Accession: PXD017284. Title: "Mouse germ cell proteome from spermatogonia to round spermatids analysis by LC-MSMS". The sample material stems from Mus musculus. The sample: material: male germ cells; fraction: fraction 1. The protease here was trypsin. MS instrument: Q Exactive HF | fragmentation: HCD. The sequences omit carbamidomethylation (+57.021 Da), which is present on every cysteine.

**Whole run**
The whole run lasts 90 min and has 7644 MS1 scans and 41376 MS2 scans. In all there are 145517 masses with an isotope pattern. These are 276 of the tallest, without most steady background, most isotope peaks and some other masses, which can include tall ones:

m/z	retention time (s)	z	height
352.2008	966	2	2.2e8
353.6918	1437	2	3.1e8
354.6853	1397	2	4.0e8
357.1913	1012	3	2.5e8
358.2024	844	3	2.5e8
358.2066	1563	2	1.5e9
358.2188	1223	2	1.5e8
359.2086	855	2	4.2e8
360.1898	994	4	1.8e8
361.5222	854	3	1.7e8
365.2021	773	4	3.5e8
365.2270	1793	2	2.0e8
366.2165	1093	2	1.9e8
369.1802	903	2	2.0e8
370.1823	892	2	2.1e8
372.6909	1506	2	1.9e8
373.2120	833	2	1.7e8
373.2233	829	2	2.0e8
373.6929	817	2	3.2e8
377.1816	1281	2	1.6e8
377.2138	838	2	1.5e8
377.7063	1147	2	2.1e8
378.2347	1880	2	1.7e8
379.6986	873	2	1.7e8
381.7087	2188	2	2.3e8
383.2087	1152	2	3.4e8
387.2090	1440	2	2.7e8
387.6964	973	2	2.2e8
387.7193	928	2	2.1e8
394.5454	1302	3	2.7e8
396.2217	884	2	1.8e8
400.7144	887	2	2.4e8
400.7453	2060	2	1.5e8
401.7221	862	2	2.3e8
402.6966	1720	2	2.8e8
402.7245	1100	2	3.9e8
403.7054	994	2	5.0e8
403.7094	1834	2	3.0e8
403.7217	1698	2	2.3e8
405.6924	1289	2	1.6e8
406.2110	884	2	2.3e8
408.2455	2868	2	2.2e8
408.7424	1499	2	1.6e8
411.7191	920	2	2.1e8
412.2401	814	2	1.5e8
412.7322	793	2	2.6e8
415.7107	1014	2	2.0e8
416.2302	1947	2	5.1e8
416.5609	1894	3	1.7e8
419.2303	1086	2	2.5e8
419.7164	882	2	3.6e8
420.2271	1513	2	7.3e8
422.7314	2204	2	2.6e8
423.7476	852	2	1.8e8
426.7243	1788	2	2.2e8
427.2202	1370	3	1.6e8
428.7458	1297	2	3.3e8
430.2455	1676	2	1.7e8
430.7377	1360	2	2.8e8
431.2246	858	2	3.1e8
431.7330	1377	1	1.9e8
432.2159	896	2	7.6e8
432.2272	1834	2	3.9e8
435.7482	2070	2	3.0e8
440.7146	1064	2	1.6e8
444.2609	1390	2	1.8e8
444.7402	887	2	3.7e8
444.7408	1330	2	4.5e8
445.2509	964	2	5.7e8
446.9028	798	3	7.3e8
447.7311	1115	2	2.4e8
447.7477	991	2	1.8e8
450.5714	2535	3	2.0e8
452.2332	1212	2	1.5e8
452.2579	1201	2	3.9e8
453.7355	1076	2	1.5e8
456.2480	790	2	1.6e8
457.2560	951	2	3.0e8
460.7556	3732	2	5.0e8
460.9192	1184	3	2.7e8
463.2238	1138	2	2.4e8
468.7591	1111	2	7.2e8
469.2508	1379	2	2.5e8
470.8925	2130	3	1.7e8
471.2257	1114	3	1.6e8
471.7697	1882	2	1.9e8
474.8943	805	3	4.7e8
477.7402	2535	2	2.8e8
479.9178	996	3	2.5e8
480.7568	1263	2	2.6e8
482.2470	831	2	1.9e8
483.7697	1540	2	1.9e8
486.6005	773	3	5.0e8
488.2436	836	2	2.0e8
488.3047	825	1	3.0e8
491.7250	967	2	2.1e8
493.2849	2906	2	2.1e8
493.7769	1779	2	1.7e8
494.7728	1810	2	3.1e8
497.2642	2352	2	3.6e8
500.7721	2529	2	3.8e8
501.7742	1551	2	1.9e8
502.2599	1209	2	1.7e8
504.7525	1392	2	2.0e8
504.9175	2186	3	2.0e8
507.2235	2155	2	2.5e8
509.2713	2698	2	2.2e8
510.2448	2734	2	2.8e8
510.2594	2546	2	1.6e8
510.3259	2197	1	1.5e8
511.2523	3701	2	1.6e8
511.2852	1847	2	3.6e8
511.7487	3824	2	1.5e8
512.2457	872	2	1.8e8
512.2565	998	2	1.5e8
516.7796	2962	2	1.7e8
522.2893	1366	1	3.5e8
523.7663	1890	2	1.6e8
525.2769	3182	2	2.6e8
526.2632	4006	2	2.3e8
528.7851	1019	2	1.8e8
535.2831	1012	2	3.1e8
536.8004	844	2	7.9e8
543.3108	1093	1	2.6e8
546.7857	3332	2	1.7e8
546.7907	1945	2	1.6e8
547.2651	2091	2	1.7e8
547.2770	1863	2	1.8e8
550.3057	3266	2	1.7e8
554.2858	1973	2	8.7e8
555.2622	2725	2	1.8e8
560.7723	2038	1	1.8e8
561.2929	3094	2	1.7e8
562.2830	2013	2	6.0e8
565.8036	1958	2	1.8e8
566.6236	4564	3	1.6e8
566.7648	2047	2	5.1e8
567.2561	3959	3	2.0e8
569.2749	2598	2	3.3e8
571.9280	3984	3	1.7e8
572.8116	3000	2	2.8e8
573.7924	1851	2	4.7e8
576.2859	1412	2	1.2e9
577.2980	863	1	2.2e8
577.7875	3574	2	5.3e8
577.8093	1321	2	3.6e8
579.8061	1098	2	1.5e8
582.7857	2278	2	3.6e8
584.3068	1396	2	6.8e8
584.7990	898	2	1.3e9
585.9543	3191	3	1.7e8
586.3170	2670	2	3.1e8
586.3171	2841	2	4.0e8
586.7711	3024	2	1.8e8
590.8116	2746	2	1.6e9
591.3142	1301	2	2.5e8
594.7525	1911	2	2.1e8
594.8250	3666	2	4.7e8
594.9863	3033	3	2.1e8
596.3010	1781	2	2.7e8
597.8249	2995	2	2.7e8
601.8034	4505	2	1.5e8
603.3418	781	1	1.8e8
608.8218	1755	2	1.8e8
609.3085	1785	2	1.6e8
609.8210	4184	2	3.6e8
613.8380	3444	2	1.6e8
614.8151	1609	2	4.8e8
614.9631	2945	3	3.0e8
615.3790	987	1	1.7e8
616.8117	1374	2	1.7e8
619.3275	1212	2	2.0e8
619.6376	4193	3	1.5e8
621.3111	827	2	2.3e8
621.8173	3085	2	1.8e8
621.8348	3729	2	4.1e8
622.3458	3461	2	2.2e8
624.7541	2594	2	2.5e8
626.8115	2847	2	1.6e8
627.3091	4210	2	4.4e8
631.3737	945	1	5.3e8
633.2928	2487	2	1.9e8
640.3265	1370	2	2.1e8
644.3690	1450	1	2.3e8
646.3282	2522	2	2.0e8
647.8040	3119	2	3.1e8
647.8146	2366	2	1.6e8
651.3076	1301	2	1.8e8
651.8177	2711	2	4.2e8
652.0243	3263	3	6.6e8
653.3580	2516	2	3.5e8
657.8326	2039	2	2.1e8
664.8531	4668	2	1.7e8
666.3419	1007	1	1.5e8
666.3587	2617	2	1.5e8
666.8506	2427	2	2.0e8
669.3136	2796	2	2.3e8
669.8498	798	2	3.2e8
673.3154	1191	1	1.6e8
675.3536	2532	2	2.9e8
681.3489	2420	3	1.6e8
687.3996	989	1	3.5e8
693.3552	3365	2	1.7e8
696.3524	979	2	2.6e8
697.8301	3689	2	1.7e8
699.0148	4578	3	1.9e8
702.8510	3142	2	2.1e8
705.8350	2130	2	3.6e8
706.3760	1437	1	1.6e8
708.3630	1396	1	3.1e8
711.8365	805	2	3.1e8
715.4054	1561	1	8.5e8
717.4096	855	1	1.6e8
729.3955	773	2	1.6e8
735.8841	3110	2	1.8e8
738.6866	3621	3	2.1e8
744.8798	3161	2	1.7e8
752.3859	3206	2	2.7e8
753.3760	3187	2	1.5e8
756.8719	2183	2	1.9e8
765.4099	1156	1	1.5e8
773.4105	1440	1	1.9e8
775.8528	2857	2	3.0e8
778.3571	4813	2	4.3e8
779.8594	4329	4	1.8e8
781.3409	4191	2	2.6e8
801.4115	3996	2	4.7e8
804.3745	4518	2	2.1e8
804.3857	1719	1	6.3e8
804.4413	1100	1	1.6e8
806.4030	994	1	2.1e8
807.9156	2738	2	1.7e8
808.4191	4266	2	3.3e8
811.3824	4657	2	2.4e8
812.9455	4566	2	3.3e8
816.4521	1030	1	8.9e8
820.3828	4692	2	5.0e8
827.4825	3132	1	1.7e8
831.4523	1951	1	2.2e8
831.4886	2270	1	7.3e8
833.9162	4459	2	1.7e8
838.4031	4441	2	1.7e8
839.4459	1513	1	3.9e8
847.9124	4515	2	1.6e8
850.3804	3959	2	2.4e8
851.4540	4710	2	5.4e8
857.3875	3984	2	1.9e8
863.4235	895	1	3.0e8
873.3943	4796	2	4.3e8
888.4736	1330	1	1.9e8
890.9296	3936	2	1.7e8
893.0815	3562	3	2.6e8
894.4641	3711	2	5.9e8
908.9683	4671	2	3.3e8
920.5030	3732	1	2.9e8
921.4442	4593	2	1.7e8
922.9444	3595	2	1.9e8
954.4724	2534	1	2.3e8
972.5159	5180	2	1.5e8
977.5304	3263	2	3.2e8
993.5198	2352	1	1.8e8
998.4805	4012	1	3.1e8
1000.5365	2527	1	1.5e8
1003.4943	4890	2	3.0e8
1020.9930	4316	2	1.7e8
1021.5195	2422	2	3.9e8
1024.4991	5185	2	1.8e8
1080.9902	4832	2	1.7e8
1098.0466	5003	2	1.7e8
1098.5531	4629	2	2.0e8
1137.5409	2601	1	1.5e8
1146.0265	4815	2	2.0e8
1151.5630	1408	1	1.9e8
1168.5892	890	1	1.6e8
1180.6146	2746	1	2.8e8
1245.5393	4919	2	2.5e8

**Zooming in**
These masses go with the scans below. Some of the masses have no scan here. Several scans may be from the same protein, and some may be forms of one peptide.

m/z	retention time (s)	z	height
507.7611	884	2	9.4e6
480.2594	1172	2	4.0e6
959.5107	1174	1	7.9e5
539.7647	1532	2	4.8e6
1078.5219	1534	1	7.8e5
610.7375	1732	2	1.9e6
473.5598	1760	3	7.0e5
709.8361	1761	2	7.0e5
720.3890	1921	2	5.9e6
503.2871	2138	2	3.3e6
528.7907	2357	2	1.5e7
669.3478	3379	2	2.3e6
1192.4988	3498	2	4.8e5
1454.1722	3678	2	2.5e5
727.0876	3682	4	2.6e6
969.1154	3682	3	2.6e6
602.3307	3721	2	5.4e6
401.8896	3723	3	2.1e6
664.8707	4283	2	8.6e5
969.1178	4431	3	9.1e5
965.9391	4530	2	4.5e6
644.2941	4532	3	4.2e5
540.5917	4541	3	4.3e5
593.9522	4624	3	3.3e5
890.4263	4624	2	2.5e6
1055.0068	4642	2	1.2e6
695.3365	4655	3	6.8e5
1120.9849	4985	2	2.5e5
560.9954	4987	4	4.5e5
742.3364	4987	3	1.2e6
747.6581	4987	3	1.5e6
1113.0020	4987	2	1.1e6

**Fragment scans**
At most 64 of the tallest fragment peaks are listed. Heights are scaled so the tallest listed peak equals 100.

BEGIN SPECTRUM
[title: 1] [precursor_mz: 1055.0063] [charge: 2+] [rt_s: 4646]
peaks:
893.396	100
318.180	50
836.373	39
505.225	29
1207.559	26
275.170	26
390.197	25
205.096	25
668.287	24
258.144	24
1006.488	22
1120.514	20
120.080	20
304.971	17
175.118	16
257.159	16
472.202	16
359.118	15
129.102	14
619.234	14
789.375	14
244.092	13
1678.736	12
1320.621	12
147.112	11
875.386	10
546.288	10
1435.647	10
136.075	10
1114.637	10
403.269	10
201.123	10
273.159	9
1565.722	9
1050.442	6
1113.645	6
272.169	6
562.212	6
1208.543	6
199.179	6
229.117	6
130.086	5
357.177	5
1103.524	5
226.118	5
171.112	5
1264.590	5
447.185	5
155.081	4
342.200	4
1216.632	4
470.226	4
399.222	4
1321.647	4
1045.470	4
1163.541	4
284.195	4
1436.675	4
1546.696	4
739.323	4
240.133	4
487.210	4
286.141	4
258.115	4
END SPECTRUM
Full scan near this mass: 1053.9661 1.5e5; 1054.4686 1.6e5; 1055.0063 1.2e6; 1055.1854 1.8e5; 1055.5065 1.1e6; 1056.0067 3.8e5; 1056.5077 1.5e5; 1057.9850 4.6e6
Best hit: FGLLDQDLSNIGPAYDN(+0.98)QK, very strong, 99%
Source protein: Set1/Ash2 histone methyltransferase complex subunit ASH2 (Ash2l, Q91X20)
Explained peaks:
| m/z | ion |
|---|---|
| 120.080 | imm F |
| 129.102 | y1-18 |
| 130.086 | y1-17 |
| 136.075 | imm Y |
| 147.112 | y1 |
| 155.081 | int. GP |
| 171.112 | int. GL |
| 201.123 | int. LS |
| 205.096 | b2 |
| 226.118 | int. GPA |
| 229.117 | int. LD |
| 244.092 | int. DQ |
| 257.159 | y2-18 |
| 258.144 | y2-17 |
| 275.170 | y2 |
| 284.195 | int. GLL |
| 318.180 | b3 |
| 342.200 | int. LLD |
| 357.177 | int. LDQ |
| 359.118 | int. DQD |
| 390.197 | y3 |
| 399.222 | int. GLLD |
| 447.185 | int. PAYD |
| 472.202 | int. LDQD |
| 487.210 | y4-18 |
| 505.225 | y4 |
| 546.288 | b5 |
| 562.212 | int. PAYDN(+0.98) |
| 668.287 | y5 |
| 739.323 | y6 |
| 789.375 | b7 |
| 836.373 | y7 |
| 875.386 | y8-18 |
| 893.396 | y8 |
| 1006.488 | y9 |
| 1103.524 | b10 |
| 1120.514 | y10 |
| 1207.559 | y11 |
| 1216.632 | b11 |
| 1320.621 | y12 |
| 1435.647 | y13 |
| 1546.696 | y14-17 |
| 1678.736 | y15 |

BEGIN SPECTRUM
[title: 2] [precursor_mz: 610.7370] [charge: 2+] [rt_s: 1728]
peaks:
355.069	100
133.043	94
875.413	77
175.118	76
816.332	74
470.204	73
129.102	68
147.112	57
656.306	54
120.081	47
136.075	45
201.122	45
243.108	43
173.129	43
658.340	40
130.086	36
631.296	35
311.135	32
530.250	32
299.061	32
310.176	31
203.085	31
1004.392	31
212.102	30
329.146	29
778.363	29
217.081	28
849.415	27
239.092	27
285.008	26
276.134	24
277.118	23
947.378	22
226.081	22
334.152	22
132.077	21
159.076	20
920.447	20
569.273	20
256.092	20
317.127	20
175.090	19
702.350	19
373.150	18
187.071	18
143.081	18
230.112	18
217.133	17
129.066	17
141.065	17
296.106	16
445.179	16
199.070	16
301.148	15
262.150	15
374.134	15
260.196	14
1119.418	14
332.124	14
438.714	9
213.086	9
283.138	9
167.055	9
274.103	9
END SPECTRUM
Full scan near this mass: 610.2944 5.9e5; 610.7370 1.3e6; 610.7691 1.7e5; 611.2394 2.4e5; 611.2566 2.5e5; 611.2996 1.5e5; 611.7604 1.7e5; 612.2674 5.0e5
Best hit: TN(+0.98)GMCSVCYK, very strong, 99%
Source protein: AN1-type zinc finger protein 5 (Zfand5, O88878) (or a close relative)
Explained peaks:
| m/z | ion |
|---|---|
| 129.102 | y1-18 |
| 130.086 | y1-17 |
| 133.043 | imm C(cam) |
| 136.075 | imm Y |
| 147.112 | y1 |
| 199.070 | b2-18 |
| 217.081 | b2 |
| 256.092 | b3-18 |
| 274.103 | b3 |
| 310.176 | y2 |
| 470.204 | y3 |
| 569.273 | y4 |
| 656.306 | y5 |
| 816.332 | y6 |
| 947.378 | y7 |
| 1004.392 | y8 |
| 1119.418 | y9 |

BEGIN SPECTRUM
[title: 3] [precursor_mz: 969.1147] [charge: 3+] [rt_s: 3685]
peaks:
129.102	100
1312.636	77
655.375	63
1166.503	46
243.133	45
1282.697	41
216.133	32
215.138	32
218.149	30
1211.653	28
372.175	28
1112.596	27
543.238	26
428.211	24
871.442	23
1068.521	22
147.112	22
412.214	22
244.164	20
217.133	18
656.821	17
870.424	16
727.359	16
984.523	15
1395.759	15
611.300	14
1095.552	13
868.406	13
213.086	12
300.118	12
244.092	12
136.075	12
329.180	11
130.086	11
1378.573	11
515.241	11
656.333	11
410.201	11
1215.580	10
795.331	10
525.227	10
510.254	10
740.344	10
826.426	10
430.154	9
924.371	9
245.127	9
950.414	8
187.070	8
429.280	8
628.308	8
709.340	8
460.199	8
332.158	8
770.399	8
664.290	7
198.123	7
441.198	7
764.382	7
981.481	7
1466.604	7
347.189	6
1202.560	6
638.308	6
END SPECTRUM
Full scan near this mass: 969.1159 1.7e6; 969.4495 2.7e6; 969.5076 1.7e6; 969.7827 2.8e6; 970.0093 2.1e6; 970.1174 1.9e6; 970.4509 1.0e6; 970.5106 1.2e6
Best hit: LEEMGFKDTDPDSKPFSLQETYEAK, very strong, 99%
Source protein: Septin-11 (Septin11, Q8C1B7) (or a close relative)
Explained peaks:
| m/z | ion |
|---|---|
| 129.102 | y1-18 |
| 130.086 | y1-17 |
| 136.075 | imm Y |
| 147.112 | y1 |
| 215.138 | a2 |
| 218.149 | y2 |
| 243.133 | b2 |
| 300.118 | int. PDS |
| 329.180 | y3-18 |
| 332.158 | int. PFS |
| 347.189 | y3 |
| 372.175 | b3 |
| 428.211 | int. PDSK |
| 460.199 | int. KDTD |
| 510.254 | y4 |
| 611.300 | y5 |
| 656.821 | y11^2 |
| 740.344 | y6 |
| 764.382 | y13^2 |
| 868.406 | y7 |
| 870.424 | y15^2 |
| 950.414 | b8 |
| 981.481 | y8 |
| 1068.521 | y9 |
| 1166.503 | b10 |
| 1215.580 | y10 |
| 1312.636 | y11 |
| 1378.573 | b12 |
Further peaks fit a co-eluting peptide: DAGEGLLAVQITDPEGKPK (2+, m/z 969.51): b2 187.070, b3 244.092, y2 244.164, y4 429.280, b5 430.154, b6 543.238, y6 655.375, b8 727.359, y7 770.399, b9 826.426, y8 871.442, y10 1112.596, y11 1211.653, y12 1282.697

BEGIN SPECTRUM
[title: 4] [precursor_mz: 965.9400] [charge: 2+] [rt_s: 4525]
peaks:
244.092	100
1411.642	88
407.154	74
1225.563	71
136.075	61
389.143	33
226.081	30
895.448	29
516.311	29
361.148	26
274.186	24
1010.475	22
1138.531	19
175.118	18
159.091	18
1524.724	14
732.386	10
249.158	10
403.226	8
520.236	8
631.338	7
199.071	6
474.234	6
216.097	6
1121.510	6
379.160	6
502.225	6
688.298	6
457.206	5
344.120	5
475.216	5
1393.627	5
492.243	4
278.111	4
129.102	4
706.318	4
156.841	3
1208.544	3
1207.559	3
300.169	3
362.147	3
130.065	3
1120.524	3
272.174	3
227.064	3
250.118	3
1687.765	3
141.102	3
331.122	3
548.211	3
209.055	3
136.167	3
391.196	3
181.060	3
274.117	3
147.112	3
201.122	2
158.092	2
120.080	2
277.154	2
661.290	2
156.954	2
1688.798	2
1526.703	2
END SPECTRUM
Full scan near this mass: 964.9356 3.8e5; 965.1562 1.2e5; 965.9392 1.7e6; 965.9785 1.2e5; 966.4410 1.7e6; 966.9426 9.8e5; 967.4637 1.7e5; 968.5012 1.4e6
Best hit: ENYIWSQDYTDLEVR, very strong, 99%
Source protein: NudC domain-containing protein 3 (Nudcd3, Q8R1N4)
Explained peaks:
| m/z | ion |
|---|---|
| 136.075 | imm Y |
| 158.092 | y1-17 |
| 159.091 | imm W |
| 175.118 | y1 |
| 216.097 | a2 |
| 226.081 | b2-18 |
| 227.064 | b2-17 |
| 244.092 | b2 |
| 249.158 | int. YI-28 |
| 250.118 | int. NY-28 |
| 272.174 | int. IW-28 |
| 274.117 | int. WS |
| 274.186 | y2 |
| 277.154 | int. YI |
| 278.111 | int. NY |
| 300.169 | int. IW |
| 331.122 | int. SQD |
| 379.160 | a3 |
| 389.143 | b3-18 |
| 391.196 | int. NYI |
| 403.226 | y3 |
| 407.154 | b3 |
| 492.243 | a4 |
| 502.225 | b4-18 |
| 516.311 | y4 |
| 520.236 | b4 |
| 631.338 | y5 |
| 706.318 | b5 |
| 732.386 | y6 |
| 895.448 | y7 |
| 1010.475 | y8 |
| 1120.524 | y9-18 |
| 1121.510 | y9-17 |
| 1138.531 | y9 |
| 1207.559 | y10-18 |
| 1208.544 | y10-17 |
| 1225.563 | y10 |
| 1393.627 | y11-18 |
| 1411.642 | y11 |
| 1524.724 | y12 |

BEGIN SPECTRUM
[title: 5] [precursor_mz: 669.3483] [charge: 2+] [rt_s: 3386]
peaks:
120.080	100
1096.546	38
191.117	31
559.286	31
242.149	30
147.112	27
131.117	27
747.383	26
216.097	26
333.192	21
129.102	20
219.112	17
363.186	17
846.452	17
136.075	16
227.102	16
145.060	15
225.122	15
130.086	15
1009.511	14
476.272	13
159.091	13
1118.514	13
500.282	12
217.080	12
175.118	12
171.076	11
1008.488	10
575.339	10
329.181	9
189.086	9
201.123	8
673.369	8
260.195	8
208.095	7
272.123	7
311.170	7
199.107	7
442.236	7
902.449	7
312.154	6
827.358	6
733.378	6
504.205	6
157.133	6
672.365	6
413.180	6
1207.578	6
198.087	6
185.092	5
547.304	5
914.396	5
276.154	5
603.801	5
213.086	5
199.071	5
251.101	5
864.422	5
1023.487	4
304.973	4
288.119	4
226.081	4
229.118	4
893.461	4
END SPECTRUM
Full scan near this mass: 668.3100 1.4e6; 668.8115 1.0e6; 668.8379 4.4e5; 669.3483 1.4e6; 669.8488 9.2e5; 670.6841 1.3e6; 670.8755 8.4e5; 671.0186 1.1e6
Best hit: IQSYVGDVLSEK, very strong, 99%
Source protein: Telomeric repeat-binding factor 1 (Terf1, P70371)
Explained peaks:
| m/z | ion |
|---|---|
| 129.102 | y1-18 |
| 130.086 | y1-17 |
| 136.075 | imm Y |
| 147.112 | y1 |
| 225.122 | b2-17 |
| 242.149 | b2 |
| 272.123 | int. VGD |
| 276.154 | y2 |
| 311.170 | b3-18 |
| 312.154 | b3-17 |
| 329.181 | b3 |
| 363.186 | y3 |
| 476.272 | y4 |
| 575.339 | y5 |
| 603.801 | y11-18^2 |
| 747.383 | y7 |
| 846.452 | y8 |
| 1009.511 | y9 |
| 1096.546 | y10 |
| 1207.578 | y11-17 |

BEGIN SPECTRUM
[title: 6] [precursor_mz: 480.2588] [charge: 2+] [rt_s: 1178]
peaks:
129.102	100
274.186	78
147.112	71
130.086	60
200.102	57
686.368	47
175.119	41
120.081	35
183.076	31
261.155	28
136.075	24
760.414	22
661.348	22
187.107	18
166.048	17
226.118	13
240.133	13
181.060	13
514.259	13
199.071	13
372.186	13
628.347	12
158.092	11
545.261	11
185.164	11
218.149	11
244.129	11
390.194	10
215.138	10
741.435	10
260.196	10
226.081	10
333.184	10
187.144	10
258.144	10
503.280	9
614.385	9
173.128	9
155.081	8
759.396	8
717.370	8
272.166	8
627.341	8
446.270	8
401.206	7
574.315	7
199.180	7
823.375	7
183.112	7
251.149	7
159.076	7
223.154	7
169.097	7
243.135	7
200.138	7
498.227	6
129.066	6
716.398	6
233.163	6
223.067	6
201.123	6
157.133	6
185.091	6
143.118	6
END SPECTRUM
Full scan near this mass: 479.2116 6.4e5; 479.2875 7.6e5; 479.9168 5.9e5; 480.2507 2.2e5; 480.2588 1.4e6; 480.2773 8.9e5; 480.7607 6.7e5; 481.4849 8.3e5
Best hit: AQVSALENK, very strong, 99%
Source protein: CAP-Gly domain-containing linker protein 2 (Clip2, Q9Z0H8)
Explained peaks:
| m/z | ion |
|---|---|
| 129.102 | y1-18 |
| 130.086 | y1-17 |
| 147.112 | y1 |
| 183.076 | b2-17 |
| 200.102 | b2 |
| 240.133 | int. VSA-18 |
| 243.135 | y4-18^2 |
| 244.129 | y2-17 |
| 258.144 | int. VSA |
| 261.155 | y2 |
| 372.186 | y3-18 |
| 390.194 | y3 |
| 503.280 | y4 |
| 574.315 | y5 |
| 661.348 | y6 |
| 760.414 | y7 |

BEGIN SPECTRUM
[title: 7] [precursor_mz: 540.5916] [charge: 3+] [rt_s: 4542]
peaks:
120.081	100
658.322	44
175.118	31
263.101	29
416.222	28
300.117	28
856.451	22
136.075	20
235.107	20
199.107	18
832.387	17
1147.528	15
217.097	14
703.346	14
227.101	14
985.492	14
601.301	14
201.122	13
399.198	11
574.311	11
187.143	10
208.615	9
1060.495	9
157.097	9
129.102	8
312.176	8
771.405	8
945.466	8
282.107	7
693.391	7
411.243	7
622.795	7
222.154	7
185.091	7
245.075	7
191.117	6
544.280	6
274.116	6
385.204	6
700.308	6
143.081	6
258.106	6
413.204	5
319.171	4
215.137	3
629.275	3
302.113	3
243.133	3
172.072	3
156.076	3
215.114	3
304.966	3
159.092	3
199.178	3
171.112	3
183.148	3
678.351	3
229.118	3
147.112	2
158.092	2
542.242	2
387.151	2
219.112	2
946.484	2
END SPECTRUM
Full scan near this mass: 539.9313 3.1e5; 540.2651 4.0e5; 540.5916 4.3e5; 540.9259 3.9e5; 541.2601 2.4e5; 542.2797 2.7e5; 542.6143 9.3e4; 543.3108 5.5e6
Best hit: FDLPSDIEEYVHR, very strong, 99%
Source protein: ATP-dependent RNA helicase DDX3X (Ddx3x, Q62167) (or a close relative)
Explained peaks:
| m/z | ion |
|---|---|
| 120.081 | imm F |
| 136.075 | imm Y |
| 157.097 | int. PS-28 |
| 158.092 | y1-17 |
| 175.118 | y1 |
| 185.091 | int. PS |
| 201.122 | int. DL-28 |
| 215.137 | int. IE-28 |
| 229.118 | int. DL |
| 235.107 | a2 |
| 243.133 | int. IE |
| 263.101 | b2 |
| 282.107 | int. PSD-18 |
| 300.117 | int. PSD |
| 312.176 | y2 |
| 411.243 | y3 |
| 542.242 | int. PSDIE |
| 574.311 | y4 |
| 622.795 | y10^2 |
| 703.346 | y5 |
| 832.387 | y6 |
| 945.466 | y7 |
| 1060.495 | y8 |
| 1147.528 | y9 |

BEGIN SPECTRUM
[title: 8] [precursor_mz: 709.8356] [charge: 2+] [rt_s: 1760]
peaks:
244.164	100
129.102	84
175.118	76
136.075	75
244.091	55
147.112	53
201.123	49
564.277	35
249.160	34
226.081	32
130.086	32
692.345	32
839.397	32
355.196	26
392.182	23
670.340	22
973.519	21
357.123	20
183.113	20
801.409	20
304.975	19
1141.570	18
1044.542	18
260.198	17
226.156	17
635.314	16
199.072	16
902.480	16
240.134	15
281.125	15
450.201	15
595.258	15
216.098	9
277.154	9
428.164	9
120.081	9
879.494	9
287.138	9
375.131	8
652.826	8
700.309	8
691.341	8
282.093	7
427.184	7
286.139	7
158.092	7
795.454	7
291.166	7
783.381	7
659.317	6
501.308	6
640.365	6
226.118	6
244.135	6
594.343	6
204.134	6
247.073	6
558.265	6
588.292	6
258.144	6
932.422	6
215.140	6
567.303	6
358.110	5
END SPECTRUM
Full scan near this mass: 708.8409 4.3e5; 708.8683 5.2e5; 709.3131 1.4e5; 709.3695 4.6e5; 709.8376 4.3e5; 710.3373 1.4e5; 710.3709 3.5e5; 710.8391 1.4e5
Best hit: ENMAATNWKEPK, very strong, 99%
Source protein: Transformation/transcription domain-associated protein (Trrap, A0A1D5RLL4)
Explained peaks:
| m/z | ion |
|---|---|
| 129.102 | y1-18 |
| 130.086 | y1-17 |
| 147.112 | y1 |
| 216.098 | a2 |
| 226.081 | b2-18 |
| 226.156 | y2-18 |
| 244.091 | b2 |
| 244.164 | y2 |
| 355.196 | y3-18 |
| 357.123 | b3-18 |
| 358.110 | b3-17 |
| 375.131 | b3 |
| 428.164 | b4-18 |
| 501.308 | y4 |
| 558.265 | int. NWKE |
| 588.292 | y10^2 |
| 902.480 | y7 |
| 973.519 | y8 |
| 1044.542 | y9 |

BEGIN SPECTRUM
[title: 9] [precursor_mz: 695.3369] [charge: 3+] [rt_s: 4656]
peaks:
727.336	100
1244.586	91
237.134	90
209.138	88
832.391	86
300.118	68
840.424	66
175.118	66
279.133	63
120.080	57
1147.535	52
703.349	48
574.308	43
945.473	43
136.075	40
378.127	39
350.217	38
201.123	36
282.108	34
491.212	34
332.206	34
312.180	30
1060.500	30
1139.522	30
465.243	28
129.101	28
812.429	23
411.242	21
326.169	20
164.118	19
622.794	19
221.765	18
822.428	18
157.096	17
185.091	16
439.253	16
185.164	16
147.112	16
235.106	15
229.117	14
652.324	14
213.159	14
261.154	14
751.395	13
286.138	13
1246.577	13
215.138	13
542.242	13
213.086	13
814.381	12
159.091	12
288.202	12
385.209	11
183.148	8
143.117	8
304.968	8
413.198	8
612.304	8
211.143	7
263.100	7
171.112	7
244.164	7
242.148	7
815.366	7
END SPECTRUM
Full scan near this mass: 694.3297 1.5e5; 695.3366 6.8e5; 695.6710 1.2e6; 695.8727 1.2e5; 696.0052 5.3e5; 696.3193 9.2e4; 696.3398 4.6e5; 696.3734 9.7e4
Compared with scan 7, the neutral mass is about 464.24 Da heavier. Recurring here: that scan's y3, y4, y5, y6, y7, y8, y9 and y10^2. Moved by the same mass: that scan's b2 to 727.336 (b6 here).
Best hit: HVIN(+0.98)FDLPSDIEEYVHR, very strong, 98%
Source protein: ATP-dependent RNA helicase DDX3X (Ddx3x, Q62167) (or a close relative)
Explained peaks:
| m/z | ion |
|---|---|
| 120.080 | imm F |
| 136.075 | imm Y |
| 157.096 | int. PS-28 |
| 175.118 | y1 |
| 183.148 | int. LP-28 |
| 185.091 | int. PS |
| 185.164 | int. VI-28 |
| 201.123 | int. IN(+0.98)-28 |
| 209.138 | a2 |
| 211.143 | int. LP |
| 213.159 | int. VI |
| 229.117 | int. IN(+0.98) |
| 235.106 | int. N(+0.98)F-28 |
| 237.134 | b2 |
| 263.100 | int. N(+0.98)F |
| 282.108 | int. PSD-18 |
| 300.118 | int. PSD |
| 312.180 | y2 |
| 326.169 | int. DLP |
| 332.206 | b3-18 |
| 350.217 | b3 |
| 378.127 | int. N(+0.98)FD |
| 411.242 | y3 |
| 465.243 | b4 |
| 491.212 | int. IN(+0.98)FD |
| 542.242 | int. PSDIE |
| 574.308 | y4 |
| 612.304 | b5 |
| 622.794 | y10^2 |
| 703.349 | y5 |
| 727.336 | b6 |
| 812.429 | a7 |
| 814.381 | y6-18 |
| 815.366 | y6-17 |
| 832.391 | y6 |
| 840.424 | b7 |
| 945.473 | y7 |
| 1060.500 | y8 |
| 1139.522 | b10 |
| 1147.535 | y9 |
| 1244.586 | y10 |

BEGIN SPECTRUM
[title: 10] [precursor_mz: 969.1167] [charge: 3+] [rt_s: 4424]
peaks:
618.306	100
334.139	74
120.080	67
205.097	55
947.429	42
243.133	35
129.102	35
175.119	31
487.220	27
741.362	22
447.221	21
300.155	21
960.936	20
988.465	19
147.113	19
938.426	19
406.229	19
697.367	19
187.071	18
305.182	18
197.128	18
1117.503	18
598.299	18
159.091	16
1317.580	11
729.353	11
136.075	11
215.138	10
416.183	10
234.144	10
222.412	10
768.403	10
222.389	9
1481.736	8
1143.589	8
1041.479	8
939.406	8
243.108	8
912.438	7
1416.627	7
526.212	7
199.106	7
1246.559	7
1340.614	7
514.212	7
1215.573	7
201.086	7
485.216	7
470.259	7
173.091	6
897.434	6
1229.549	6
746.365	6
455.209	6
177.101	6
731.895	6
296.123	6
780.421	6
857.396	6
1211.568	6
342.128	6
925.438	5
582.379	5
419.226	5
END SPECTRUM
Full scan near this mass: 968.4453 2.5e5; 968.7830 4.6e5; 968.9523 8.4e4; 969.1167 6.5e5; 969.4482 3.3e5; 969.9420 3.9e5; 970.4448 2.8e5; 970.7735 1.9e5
Best hit: FGELEGWAPSHYLVAEENQQPDTASK isolated at M+2, very strong, 99%
Source protein: SH3 and PX domain-containing protein 2A (Sh3pxd2a, O89032)
Explained peaks:
| m/z | ion |
|---|---|
| 120.080 | imm F |
| 129.102 | y1-18 |
| 136.075 | imm Y |
| 147.113 | y1 |
| 159.091 | imm W |
| 173.091 | int. TA |
| 177.101 | a2 |
| 187.071 | int. GE |
| 201.086 | int. AE |
| 205.097 | b2 |
| 215.138 | int. EL-28 |
| 234.144 | y2 |
| 243.108 | int. NQ |
| 243.133 | int. EL |
| 300.155 | int. GEL |
| 305.182 | y3 |
| 334.139 | b3 |
| 406.229 | y4 |
| 419.226 | a4 |
| 447.221 | b4 |
| 485.216 | int. PSHY |
| 598.299 | int. PSHYL |
| 618.306 | y6 |
| 697.367 | int. PSHYLV |
| 746.365 | y7 |
| 857.396 | y8-17 |
| 988.465 | y9 |
| 1117.503 | y10 |
| 1246.559 | y11 |
| 1317.580 | y12 |

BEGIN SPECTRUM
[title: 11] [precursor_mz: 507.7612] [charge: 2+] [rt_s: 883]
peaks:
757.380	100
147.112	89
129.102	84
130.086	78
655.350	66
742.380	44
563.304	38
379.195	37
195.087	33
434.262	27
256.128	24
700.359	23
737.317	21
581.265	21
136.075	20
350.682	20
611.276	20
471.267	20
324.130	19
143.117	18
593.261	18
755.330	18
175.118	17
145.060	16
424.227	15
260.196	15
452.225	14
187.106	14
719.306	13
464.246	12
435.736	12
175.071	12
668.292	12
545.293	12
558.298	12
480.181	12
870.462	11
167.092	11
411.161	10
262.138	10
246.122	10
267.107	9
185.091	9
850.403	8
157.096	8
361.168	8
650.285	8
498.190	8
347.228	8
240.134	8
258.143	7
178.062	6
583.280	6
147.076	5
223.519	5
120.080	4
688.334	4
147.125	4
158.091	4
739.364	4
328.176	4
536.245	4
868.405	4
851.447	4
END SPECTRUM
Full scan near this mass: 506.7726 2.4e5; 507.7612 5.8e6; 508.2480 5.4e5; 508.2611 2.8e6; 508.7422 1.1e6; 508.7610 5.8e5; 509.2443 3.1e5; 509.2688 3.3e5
Best hit: SGIGHESSLK, very strong, 99%
Source protein: G patch domain-containing protein 11 (Gpatch11, Q3UFS4)
Explained peaks:
| m/z | ion |
|---|---|
| 129.102 | y1-18 |
| 130.086 | y1-17 |
| 145.060 | b2 |
| 147.076 | int. SS-28 |
| 147.112 | y1 |
| 167.092 | int. GH-28 |
| 175.071 | int. SS |
| 195.087 | int. GH |
| 240.134 | b3-18 |
| 258.143 | b3 |
| 260.196 | y2 |
| 267.107 | int. HE |
| 324.130 | int. GHE |
| 347.228 | y3 |
| 350.682 | y6^2 |
| 379.195 | y7^2 |
| 411.161 | int. GHES |
| 424.227 | a5 |
| 434.262 | y4 |
| 435.736 | y8^2 |
| 452.225 | b5 |
| 464.246 | y9^2 |
| 545.293 | y5-18 |
| 563.304 | y5 |
| 581.265 | b6 |
| 650.285 | b7-18 |
| 668.292 | b7 |
| 700.359 | y6 |
| 737.317 | b8-18 |
| 739.364 | y7-18 |
| 755.330 | b8 |
| 757.380 | y7 |
| 850.403 | b9-18 |
| 868.405 | b9 |
| 870.462 | y8 |

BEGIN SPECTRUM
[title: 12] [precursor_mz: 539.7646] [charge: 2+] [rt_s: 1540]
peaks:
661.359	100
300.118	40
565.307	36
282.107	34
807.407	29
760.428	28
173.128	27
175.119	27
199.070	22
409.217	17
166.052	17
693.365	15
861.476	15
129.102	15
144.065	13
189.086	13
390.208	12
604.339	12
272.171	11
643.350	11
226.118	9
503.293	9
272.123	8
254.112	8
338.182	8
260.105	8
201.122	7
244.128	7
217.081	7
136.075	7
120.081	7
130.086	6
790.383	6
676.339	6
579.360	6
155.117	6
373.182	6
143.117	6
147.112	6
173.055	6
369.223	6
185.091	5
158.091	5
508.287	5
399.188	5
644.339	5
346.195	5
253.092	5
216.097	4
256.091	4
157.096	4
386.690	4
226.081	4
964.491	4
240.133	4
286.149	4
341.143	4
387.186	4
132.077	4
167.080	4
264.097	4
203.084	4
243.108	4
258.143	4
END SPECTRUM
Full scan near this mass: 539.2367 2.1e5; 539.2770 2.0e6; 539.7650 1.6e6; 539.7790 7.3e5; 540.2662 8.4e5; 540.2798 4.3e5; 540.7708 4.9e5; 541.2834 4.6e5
Best hit: N(+0.98)GVNQGVAYR, very strong, 98%
Source protein: Set1/Ash2 histone methyltransferase complex subunit ASH2 (Ash2l, Q91X20)
Explained peaks:
| m/z | ion |
|---|---|
| 136.075 | imm Y |
| 158.091 | y1-17 |
| 173.055 | b2 |
| 175.119 | y1 |
| 244.128 | a3 |
| 254.112 | b3-18 |
| 272.123 | b3 |
| 338.182 | y2 |
| 409.217 | y3 |
| 508.287 | y4 |
| 565.307 | y5 |
| 676.339 | y6-17 |
| 693.365 | y6 |
| 790.383 | y7-17 |
| 807.407 | y7 |

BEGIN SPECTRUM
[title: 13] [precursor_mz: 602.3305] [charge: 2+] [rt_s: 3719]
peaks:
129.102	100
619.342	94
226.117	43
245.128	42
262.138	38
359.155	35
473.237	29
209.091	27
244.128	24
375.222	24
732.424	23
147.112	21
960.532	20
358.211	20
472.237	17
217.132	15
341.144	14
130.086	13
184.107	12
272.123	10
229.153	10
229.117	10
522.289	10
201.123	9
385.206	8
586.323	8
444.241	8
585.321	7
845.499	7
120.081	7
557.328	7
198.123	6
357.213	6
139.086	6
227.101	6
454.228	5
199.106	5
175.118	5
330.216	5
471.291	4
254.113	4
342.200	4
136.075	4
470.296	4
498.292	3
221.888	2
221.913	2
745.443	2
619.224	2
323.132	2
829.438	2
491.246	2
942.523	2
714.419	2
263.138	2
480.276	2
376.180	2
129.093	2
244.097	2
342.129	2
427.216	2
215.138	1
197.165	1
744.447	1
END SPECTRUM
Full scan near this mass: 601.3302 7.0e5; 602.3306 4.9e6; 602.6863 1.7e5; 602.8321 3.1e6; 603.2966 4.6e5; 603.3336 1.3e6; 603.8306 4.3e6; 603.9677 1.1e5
Best hit: DKDIIPFIDK, very strong, 99%
Source protein: Set1/Ash2 histone methyltransferase complex subunit ASH2 (Ash2l, Q91X20)
Explained peaks:
| m/z | ion |
|---|---|
| 120.081 | imm F |
| 129.102 | y1-18 |
| 130.086 | y1-17 |
| 147.112 | y1 |
| 201.123 | int. DI-28 |
| 217.132 | int. PF-28 |
| 226.117 | b2-18 |
| 227.101 | b2-17 |
| 229.117 | int. DI |
| 244.128 | b2 |
| 245.128 | int. PF |
| 262.138 | y2 |
| 341.144 | b3-18 |
| 342.129 | b3-17 |
| 342.200 | int. DII |
| 357.213 | y3-18 |
| 358.211 | int. IPF |
| 359.155 | b3 |
| 375.222 | y3 |
| 444.241 | a4 |
| 454.228 | b4-18 |
| 470.296 | int. KDII |
| 471.291 | int. IIPF |
| 472.237 | b4 |
| 473.237 | int. PFID |
| 522.289 | y4 |
| 557.328 | a5 |
| 585.321 | b5 |
| 619.342 | y5 |
| 714.419 | y6-18 |
| 732.424 | y6 |
| 829.438 | b7 |
| 942.523 | b8 |
| 960.532 | y8 |

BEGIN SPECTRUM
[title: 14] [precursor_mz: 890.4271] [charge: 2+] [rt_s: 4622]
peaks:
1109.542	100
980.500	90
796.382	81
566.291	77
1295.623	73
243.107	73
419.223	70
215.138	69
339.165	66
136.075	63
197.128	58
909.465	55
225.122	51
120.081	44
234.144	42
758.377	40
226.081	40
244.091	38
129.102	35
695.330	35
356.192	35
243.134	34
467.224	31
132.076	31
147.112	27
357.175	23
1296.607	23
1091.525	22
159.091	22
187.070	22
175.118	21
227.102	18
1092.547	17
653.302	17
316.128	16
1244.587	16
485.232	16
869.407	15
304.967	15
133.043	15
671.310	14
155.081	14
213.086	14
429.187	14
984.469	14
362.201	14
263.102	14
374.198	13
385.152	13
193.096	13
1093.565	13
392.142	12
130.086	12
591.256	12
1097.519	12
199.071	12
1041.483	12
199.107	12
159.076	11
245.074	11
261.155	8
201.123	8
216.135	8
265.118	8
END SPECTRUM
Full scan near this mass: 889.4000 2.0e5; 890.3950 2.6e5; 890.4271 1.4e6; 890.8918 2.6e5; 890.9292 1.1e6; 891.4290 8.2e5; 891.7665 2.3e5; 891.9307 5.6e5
Best hit: ELNQWEALTEFGQSK, very strong, 99%
Source protein: Transformation/transcription domain-associated protein (Trrap, A0A1D5RLL4)
Explained peaks:
| m/z | ion |
|---|---|
| 120.081 | imm F |
| 129.102 | y1-18 |
| 130.086 | y1-17 |
| 147.112 | y1 |
| 159.091 | imm W |
| 215.138 | a2 |
| 216.135 | y2-18 |
| 225.122 | b2-18 |
| 234.144 | y2 |
| 243.107 | int. NQ |
| 243.134 | b2 |
| 316.128 | int. WE |
| 339.165 | b3-18 |
| 356.192 | int. LNQ |
| 357.175 | b3 |
| 362.201 | y3 |
| 419.223 | y4 |
| 429.187 | int. NQW |
| 467.224 | b4-18 |
| 485.232 | b4 |
| 566.291 | y5 |
| 653.302 | b5-18 |
| 671.310 | b5 |
| 695.330 | y6 |
| 796.382 | y7 |
| 909.465 | y8 |
| 980.500 | y9 |
| 984.469 | b8 |
| 1091.525 | y10-18 |
| 1109.542 | y10 |
| 1295.623 | y11 |

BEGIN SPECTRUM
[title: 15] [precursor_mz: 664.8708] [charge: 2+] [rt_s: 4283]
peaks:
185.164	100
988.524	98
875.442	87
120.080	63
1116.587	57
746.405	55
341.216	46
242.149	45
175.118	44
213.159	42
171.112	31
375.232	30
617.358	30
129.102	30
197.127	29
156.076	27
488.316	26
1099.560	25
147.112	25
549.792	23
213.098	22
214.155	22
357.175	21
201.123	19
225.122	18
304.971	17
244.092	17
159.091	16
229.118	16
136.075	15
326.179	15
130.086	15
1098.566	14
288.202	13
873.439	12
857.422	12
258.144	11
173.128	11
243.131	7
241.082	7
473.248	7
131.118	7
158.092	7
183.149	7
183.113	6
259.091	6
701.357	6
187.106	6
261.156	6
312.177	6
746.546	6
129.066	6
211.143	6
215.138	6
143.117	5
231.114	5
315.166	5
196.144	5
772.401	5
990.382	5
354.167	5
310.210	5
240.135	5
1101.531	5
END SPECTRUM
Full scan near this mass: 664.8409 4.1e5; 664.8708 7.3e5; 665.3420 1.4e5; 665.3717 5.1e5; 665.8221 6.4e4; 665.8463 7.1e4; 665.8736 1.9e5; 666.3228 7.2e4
Best hit: VLQLEEELSLR, very strong, 99%
Source protein: CAP-Gly domain-containing linker protein 2 (Clip2, Q9Z0H8)
Explained peaks:
| m/z | ion |
|---|---|
| 158.092 | y1-17 |
| 173.128 | int. LS-28 |
| 175.118 | y1 |
| 183.113 | int. LS-18 |
| 185.164 | a2 |
| 201.123 | int. LS |
| 213.159 | b2 |
| 214.155 | int. LQ-28 |
| 215.138 | int. LE-28 |
| 225.122 | int. LE-18 |
| 241.082 | int. EE-18 |
| 242.149 | int. LQ |
| 243.131 | int. LE |
| 259.091 | int. EE |
| 288.202 | y2 |
| 341.216 | b3 |
| 375.232 | y3 |
| 488.316 | y4 |
| 549.792 | y9-18^2 |
| 617.358 | y5 |
| 746.405 | y6 |
| 875.442 | y7 |
| 988.524 | y8 |
| 1098.566 | y9-18 |
| 1099.560 | y9-17 |
| 1116.587 | y9 |

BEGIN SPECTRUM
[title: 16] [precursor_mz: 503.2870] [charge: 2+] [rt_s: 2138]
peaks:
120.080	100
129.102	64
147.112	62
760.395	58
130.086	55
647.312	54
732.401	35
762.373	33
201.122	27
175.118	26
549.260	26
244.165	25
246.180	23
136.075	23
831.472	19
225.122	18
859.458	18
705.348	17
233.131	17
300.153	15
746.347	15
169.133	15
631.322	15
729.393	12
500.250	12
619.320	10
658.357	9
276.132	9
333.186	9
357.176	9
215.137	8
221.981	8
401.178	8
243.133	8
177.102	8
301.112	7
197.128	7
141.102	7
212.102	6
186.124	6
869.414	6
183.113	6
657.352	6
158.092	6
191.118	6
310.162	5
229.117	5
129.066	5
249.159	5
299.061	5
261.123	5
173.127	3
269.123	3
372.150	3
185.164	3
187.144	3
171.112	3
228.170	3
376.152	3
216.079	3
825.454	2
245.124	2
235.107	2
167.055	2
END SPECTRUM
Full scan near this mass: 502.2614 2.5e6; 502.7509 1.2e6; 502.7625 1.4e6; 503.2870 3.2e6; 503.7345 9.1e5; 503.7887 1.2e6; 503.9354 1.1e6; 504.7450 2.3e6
Best hit: ERDVFLVK, very strong, 98%
Source protein: Set1/Ash2 histone methyltransferase complex subunit ASH2 (Ash2l, Q91X20)
Explained peaks:
| m/z | ion |
|---|---|
| 120.080 | imm F |
| 129.102 | y1-18 |
| 130.086 | y1-17 |
| 147.112 | y1 |
| 228.170 | y2-18 |
| 246.180 | y2 |
| 269.123 | b2-17 |
| 401.178 | b3 |
| 619.320 | a5 |
| 647.312 | b5 |
| 732.401 | a6 |
| 760.395 | b6 |
| 831.472 | a7 |
| 859.458 | b7 |

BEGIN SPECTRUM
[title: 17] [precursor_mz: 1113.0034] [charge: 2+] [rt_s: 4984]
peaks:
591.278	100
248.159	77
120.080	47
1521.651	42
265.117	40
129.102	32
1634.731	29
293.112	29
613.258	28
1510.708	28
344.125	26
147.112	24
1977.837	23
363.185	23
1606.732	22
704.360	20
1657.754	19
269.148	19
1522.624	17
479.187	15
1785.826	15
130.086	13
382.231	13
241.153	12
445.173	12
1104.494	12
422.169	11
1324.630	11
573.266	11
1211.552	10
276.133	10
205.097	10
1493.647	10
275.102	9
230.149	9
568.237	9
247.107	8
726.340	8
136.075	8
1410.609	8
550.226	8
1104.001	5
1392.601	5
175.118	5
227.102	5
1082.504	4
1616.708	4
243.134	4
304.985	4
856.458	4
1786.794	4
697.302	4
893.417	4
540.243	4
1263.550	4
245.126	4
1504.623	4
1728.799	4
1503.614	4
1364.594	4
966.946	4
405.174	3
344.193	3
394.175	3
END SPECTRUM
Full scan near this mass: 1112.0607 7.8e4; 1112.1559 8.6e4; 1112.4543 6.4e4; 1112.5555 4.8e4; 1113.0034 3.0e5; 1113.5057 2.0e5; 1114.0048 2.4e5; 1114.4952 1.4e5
Best hit: EYFGAFGEIENIELPMDTK and a sodium ion in place of a proton (+21.982 Da), position not fixed by the fragments, strong, 90%
Source protein: Heterogeneous nuclear ribonucleoprotein D-like (Hnrnpdl, Q9Z130)
Explained peaks:
| m/z | ion |
|---|---|
| 120.080 | imm F |
| 129.102 | y1-18 |
| 130.086 | y1-17 |
| 136.075 | imm Y |
| 147.112 | y1 |
| 205.097 | int. FG |
| 230.149 | y2-18 |
| 243.134 | int. EI |
| 248.159 | y2 |
| 265.117 | a2 |
| 275.102 | b2-18 |
| 276.133 | int. FGA |
| 293.112 | b2 |
| 344.125 | int. PMD |
| 363.185 | y3 |
| 405.174 | int. AFGE |
| 422.169 | b3-18 |
| 445.173 | int. PMDT |
| 479.187 | b4-18 |
| 540.243 | a5 |
| 550.226 | b5-18 |
| 568.237 | b5 |
| 573.266 | y5-18 |
| 591.278 | y5 |
| 697.302 | b6-18 |
| 704.360 | y6 |
| 893.417 | y16^2 |
| 966.946 | y17^2 |
| 1104.001 | prec-18^2 |
| 1104.494 | prec-17^2 |
| 1211.552 | y10 |
| 1324.630 | y11 |
| 1392.601 | b12 |
| 1493.647 | a13 |
| 1504.623 | b13-17 |
| 1510.708 | y13 |
| 1521.651 | b13 |
| 1606.732 | a14 |
| 1616.708 | b14-18 |
| 1634.731 | b14 |
| 1657.754 | y14 |
| 1728.799 | y15 |
| 1785.826 | y16 |
| 1977.837 | b17 |

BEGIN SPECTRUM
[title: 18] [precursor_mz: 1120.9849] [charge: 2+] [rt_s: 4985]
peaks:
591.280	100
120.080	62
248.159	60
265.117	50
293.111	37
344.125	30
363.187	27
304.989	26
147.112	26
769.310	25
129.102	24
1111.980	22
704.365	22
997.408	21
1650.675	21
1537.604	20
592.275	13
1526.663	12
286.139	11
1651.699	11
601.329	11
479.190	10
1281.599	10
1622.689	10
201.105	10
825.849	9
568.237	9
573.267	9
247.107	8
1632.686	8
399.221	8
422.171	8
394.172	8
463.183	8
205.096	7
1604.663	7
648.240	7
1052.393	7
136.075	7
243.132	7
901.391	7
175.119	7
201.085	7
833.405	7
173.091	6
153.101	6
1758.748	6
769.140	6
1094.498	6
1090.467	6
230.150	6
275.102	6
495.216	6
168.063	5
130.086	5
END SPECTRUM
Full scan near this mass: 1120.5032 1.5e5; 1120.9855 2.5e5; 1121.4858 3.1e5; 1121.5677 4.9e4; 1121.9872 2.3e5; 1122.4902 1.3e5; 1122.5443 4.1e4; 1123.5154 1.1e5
Relative to scan 17, this peptide measures about 15.96 Da heavier. The peaks in common include that scan's b2, b5, y1, y2, y3, y5 and y6. Moved by the same mass, divided by the ion's charge: that scan's b13 to 1537.604, b14 to 1650.675, y13 to 1526.663, y16^2 to 901.391.
Best hit: EYFGAFGEIENIELPMDTK, carrying a calcium ion in place of two protons (+37.947 Da) at an undetermined site, strong, 90%
Source protein: Heterogeneous nuclear ribonucleoprotein D-like (Hnrnpdl, Q9Z130)
Explained peaks:
| m/z | ion |
|---|---|
| 120.080 | imm F |
| 129.102 | y1-18 |
| 130.086 | y1-17 |
| 136.075 | imm Y |
| 147.112 | y1 |
| 205.096 | int. FG |
| 230.150 | y2-18 |
| 243.132 | int. IE |
| 248.159 | y2 |
| 265.117 | a2 |
| 275.102 | b2-18 |
| 293.111 | b2 |
| 344.125 | int. PMD |
| 363.187 | y3 |
| 422.171 | b3-18 |
| 479.190 | b4-18 |
| 568.237 | b5 |
| 573.267 | y5-18 |
| 591.280 | y5 |
| 704.365 | y6 |
| 833.405 | y7 |
| 901.391 | y16^2 |
| 1052.393 | b9 |
| 1111.980 | prec-18^2 |
| 1526.663 | y13 |
| 1537.604 | b13 |
| 1622.689 | a14 |
| 1632.686 | b14-18 |
| 1650.675 | b14 |

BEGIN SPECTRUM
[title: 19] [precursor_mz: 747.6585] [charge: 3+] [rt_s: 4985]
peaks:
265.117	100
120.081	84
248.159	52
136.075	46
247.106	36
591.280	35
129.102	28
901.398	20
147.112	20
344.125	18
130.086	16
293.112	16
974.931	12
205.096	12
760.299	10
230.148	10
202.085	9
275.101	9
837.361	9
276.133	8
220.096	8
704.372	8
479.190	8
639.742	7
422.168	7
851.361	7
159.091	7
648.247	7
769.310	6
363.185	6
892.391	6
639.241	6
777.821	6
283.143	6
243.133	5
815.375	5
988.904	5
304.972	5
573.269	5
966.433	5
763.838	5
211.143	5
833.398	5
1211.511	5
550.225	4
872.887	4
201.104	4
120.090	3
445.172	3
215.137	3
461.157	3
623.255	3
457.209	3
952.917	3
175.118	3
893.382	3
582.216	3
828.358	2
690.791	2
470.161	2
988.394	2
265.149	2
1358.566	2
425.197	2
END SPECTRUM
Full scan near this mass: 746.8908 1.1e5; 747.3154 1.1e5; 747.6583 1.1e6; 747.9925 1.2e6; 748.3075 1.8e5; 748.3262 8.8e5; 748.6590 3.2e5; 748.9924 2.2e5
The same neutral mass as scan 18, at another charge and at about the same time. Shared peaks include scan 18's b2, y1, y2, y3, y5, y7 and y16^2.
Best hit: EYFGAFGEIENIELPMDTK with a calcium ion in place of two protons (+37.947 Da) (unlocalised), strong, 90%
Source protein: Heterogeneous nuclear ribonucleoprotein D-like (Hnrnpdl, Q9Z130)
Explained peaks:
| m/z | ion |
|---|---|
| 120.081 | imm F |
| 129.102 | y1-18 |
| 130.086 | y1-17 |
| 136.075 | imm Y |
| 147.112 | y1 |
| 205.096 | int. FG |
| 211.143 | int. LP |
| 215.137 | int. IE-28 |
| 230.148 | y2-18 |
| 243.133 | int. IE |
| 248.159 | y2 |
| 265.117 | a2 |
| 275.101 | b2-18 |
| 276.133 | int. FGA |
| 293.112 | b2 |
| 344.125 | int. PMD |
| 363.185 | y3 |
| 422.168 | b3-18 |
| 445.172 | int. PMDT |
| 457.209 | int. LPMD |
| 479.190 | b4-18 |
| 550.225 | b5-18 |
| 573.269 | y5-18 |
| 591.280 | y5 |
| 763.838 | y13^2 |
| 828.358 | y14-18^2 |
| 833.398 | y7 |
| 837.361 | y14^2 |
| 872.887 | y15^2 |
| 892.391 | y16-18^2 |
| 901.398 | y16^2 |
| 974.931 | y17^2 |

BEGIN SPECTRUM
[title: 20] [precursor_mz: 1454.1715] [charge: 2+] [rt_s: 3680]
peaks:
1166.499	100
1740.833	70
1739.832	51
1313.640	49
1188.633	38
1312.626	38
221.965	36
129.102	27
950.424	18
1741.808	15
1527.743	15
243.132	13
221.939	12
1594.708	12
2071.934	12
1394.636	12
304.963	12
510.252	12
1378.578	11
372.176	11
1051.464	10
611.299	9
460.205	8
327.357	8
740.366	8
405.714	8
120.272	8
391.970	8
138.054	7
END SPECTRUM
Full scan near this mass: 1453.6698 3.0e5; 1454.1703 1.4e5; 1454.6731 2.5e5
Best hit: LEEMGFKDTDPDSKPFSLQETYEAK isolated at M+2, strong, 90%
Source protein: Septin-11 (Septin11, Q8C1B7) (or a close relative)
Explained peaks:
| m/z | ion |
|---|---|
| 129.102 | y1-18 |
| 243.132 | b2 |
| 372.176 | b3 |
| 510.252 | y4 |
| 611.299 | y5 |
| 950.424 | b8 |
| 1051.464 | b9 |
| 1166.499 | b10 |
| 1312.626 | y11 |
| 1313.640 | y11 iso1 |
| 1378.578 | b12 |
| 1527.743 | y13 |
| 1739.832 | y15 |
| 1740.833 | y15 iso1 |

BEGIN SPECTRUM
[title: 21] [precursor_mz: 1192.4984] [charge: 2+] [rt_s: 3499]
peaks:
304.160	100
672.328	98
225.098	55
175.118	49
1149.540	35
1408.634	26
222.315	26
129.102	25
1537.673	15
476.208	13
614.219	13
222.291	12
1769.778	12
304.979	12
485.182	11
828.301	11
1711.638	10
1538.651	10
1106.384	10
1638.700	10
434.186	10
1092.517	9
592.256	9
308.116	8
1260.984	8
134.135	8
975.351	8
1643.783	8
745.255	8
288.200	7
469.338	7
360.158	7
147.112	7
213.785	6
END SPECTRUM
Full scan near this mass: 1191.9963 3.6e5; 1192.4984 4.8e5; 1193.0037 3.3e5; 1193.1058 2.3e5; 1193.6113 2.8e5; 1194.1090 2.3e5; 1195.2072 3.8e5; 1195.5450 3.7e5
Best hit: HSMEEMTEMQGGSYLPVGDER isolated at M+1, very strong, 99%
Source protein: Protein ECT2 (Ect2, Q07139)
Explained peaks:
| m/z | ion |
|---|---|
| 175.118 | y1 |
| 225.098 | b2 |
| 304.160 | y2 |
| 476.208 | y4 |
| 485.182 | b4 |
| 614.219 | b5 |
| 672.328 | y6 |
| 745.255 | b6 |
| 828.301 | b7-18 |
| 975.351 | b8 |
| 1092.517 | y10 |
| 1106.384 | b9 |
| 1149.540 | y11 |
| 1408.634 | y13 |
| 1537.673 | y14 |
| 1638.700 | y15 |
| 1711.638 | b15 |
| 1769.778 | y16 |

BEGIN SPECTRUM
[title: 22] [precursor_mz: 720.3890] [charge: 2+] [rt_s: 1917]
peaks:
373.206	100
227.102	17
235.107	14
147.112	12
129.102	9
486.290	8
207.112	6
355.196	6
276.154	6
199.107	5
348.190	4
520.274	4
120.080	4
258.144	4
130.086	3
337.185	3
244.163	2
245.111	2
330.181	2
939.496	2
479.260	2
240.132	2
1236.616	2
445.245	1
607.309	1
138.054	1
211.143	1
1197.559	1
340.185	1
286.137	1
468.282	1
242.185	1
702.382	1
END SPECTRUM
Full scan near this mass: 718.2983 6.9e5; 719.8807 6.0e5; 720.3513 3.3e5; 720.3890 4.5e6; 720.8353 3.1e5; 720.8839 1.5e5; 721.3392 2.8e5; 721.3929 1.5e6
Best hit: IKEEPGMAPIPEK isolated at M+1, strong, 90%
Source protein: Round spermatid basic protein 1-like (Rsbn1l, D3Z0K6)
Explained peaks:
| m/z | ion |
|---|---|
| 129.102 | y1-18 |
| 130.086 | y1-17 |
| 147.112 | y1 |
| 199.107 | int. EP-28 |
| 211.143 | int. PI |
| 227.102 | int. EP |
| 242.185 | b2 |
| 258.144 | y2-18 |
| 276.154 | y2 |
| 340.185 | int. IPE |
| 355.196 | y3-18 |
| 373.206 | y3 |
| 468.282 | y4-18 |
| 486.290 | y4 |
| 939.496 | y9 |

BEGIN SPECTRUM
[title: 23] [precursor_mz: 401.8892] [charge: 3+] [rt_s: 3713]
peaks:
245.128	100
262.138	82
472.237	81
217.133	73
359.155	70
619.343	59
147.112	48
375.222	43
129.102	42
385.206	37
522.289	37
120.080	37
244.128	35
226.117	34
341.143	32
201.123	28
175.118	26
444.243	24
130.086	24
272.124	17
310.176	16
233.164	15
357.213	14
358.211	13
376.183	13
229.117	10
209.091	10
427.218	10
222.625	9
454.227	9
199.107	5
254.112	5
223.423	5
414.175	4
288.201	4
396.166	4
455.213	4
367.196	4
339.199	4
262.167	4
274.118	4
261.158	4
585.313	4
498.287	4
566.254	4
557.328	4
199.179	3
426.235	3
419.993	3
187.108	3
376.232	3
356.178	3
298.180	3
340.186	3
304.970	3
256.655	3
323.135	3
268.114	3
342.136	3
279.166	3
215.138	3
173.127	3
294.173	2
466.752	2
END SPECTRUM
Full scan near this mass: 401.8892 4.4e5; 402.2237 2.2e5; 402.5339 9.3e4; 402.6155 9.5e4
Same neutral mass as scan 13, at another charge and at about the same time. Shared peaks include that scan's b2, b3, b4, y1, y2, y3, y4 and y5.
Best hit: DKDIIPFIDK, very strong, 99%
Source protein: Set1/Ash2 histone methyltransferase complex subunit ASH2 (Ash2l, Q91X20)
Explained peaks:
| m/z | ion |
|---|---|
| 120.080 | imm F |
| 129.102 | y1-18 |
| 130.086 | y1-17 |
| 147.112 | y1 |
| 201.123 | int. DI-28 |
| 217.133 | int. PF-28 |
| 226.117 | b2-18 |
| 229.117 | int. DI |
| 233.164 | int. FI-28 |
| 244.128 | b2 |
| 245.128 | int. PF |
| 261.158 | int. FI |
| 262.138 | y2 |
| 310.176 | y5^2 |
| 341.143 | b3-18 |
| 357.213 | y3-18 |
| 358.211 | int. IPF |
| 359.155 | b3 |
| 375.222 | y3 |
| 376.183 | int. FID |
| 444.243 | a4 |
| 454.227 | b4-18 |
| 455.213 | b4-17 |
| 472.237 | b4 |
| 522.289 | y4 |
| 619.343 | y5 |

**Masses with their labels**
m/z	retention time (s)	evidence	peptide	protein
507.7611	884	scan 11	SGIGHESSLK	Gpatch11
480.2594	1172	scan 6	AQVSALENK	Clip2
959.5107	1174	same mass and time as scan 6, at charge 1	AQVSALENK	Clip2
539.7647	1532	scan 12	N(+0.98)GVNQGVAYR	Ash2l
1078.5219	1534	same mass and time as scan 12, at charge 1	N(+0.98)GVNQGVAYR	Ash2l
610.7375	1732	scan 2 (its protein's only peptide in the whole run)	TN(+0.98)GMCSVCYK	Zfand5 (or a close relative) (rests on one peptide)
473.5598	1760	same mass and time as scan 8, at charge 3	ENMAATNWKEPK	Trrap
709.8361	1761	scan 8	ENMAATNWKEPK	Trrap
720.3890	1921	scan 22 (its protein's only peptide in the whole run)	IKEEPGMAPIPEK isolated at M+1	Rsbn1l (rests on one peptide)
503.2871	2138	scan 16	ERDVFLVK	Ash2l
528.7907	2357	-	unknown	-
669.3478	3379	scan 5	IQSYVGDVLSEK	Terf1
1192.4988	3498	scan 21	HSMEEMTEMQGGSYLPVGDER isolated at M+1	Ect2
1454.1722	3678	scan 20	LEEMGFKDTDPDSKPFSLQETYEAK isolated at M+2	Septin11 (or a close relative)
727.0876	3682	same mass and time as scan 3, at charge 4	LEEMGFKDTDPDSKPFSLQETYEAK	Septin11 (or a close relative)
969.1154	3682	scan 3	LEEMGFKDTDPDSKPFSLQETYEAK	Septin11 (or a close relative)
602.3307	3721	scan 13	DKDIIPFIDK	Ash2l
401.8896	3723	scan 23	DKDIIPFIDK	Ash2l
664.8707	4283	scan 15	VLQLEEELSLR	Clip2
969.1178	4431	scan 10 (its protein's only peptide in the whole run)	FGELEGWAPSHYLVAEENQQPDTASK isolated at M+2	Sh3pxd2a (rests on one peptide)
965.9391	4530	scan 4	ENYIWSQDYTDLEVR	Nudcd3
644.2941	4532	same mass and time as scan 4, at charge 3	ENYIWSQDYTDLEVR	Nudcd3
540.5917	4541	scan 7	FDLPSDIEEYVHR	Ddx3x (or a close relative)
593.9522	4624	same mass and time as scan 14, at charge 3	ELNQWEALTEFGQSK	Trrap
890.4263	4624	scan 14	ELNQWEALTEFGQSK	Trrap
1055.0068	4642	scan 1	FGLLDQDLSNIGPAYDN(+0.98)QK	Ash2l
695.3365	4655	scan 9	HVIN(+0.98)FDLPSDIEEYVHR	Ddx3x (or a close relative)
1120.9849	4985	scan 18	EYFGAFGEIENIELPMDTK plus a calcium ion in place of two protons (+37.947 Da), site not determined	Hnrnpdl
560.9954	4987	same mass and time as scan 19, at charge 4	EYFGAFGEIENIELPMDTK + a calcium ion in place of two protons (+37.947 Da) (site open)	Hnrnpdl
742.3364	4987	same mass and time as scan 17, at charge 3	EYFGAFGEIENIELPMDTK and a sodium ion in place of a proton (+21.982 Da), position not fixed by the fragments	Hnrnpdl
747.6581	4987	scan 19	EYFGAFGEIENIELPMDTK with a calcium ion in place of two protons (+37.947 Da); the site is not settled	Hnrnpdl
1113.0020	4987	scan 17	EYFGAFGEIENIELPMDTK, carrying a sodium ion in place of a proton (+21.982 Da) at an undetermined site	Hnrnpdl

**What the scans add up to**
- Scans 1, 12, 13, 16 and 23: 4 peptides of Set1/Ash2 histone methyltransferase complex subunit ASH2 (Ash2l, Q91X20). These scans cover residues 189-198, 225-232, 249-267 and 541-550 of its 623 residues.
- Scans 6 and 15: 2 peptides of CAP-Gly domain-containing linker protein 2 (Clip2, Q9Z0H8). These scans cover residues 506-516 and 852-860 of its 1047 residues.
- Scans 7 and 9: 2 peptides of ATP-dependent RNA helicase DDX3X (Ddx3x, Q62167). These scans cover residues 512-528 of its 662 residues. Each could also come from a close relative.
- Scans 8 and 14: 2 peptides of Transformation/transcription domain-associated protein (Trrap, A0A1D5RLL4). These scans cover residues 1684-1695 and 2830-2844 of its 3859 residues.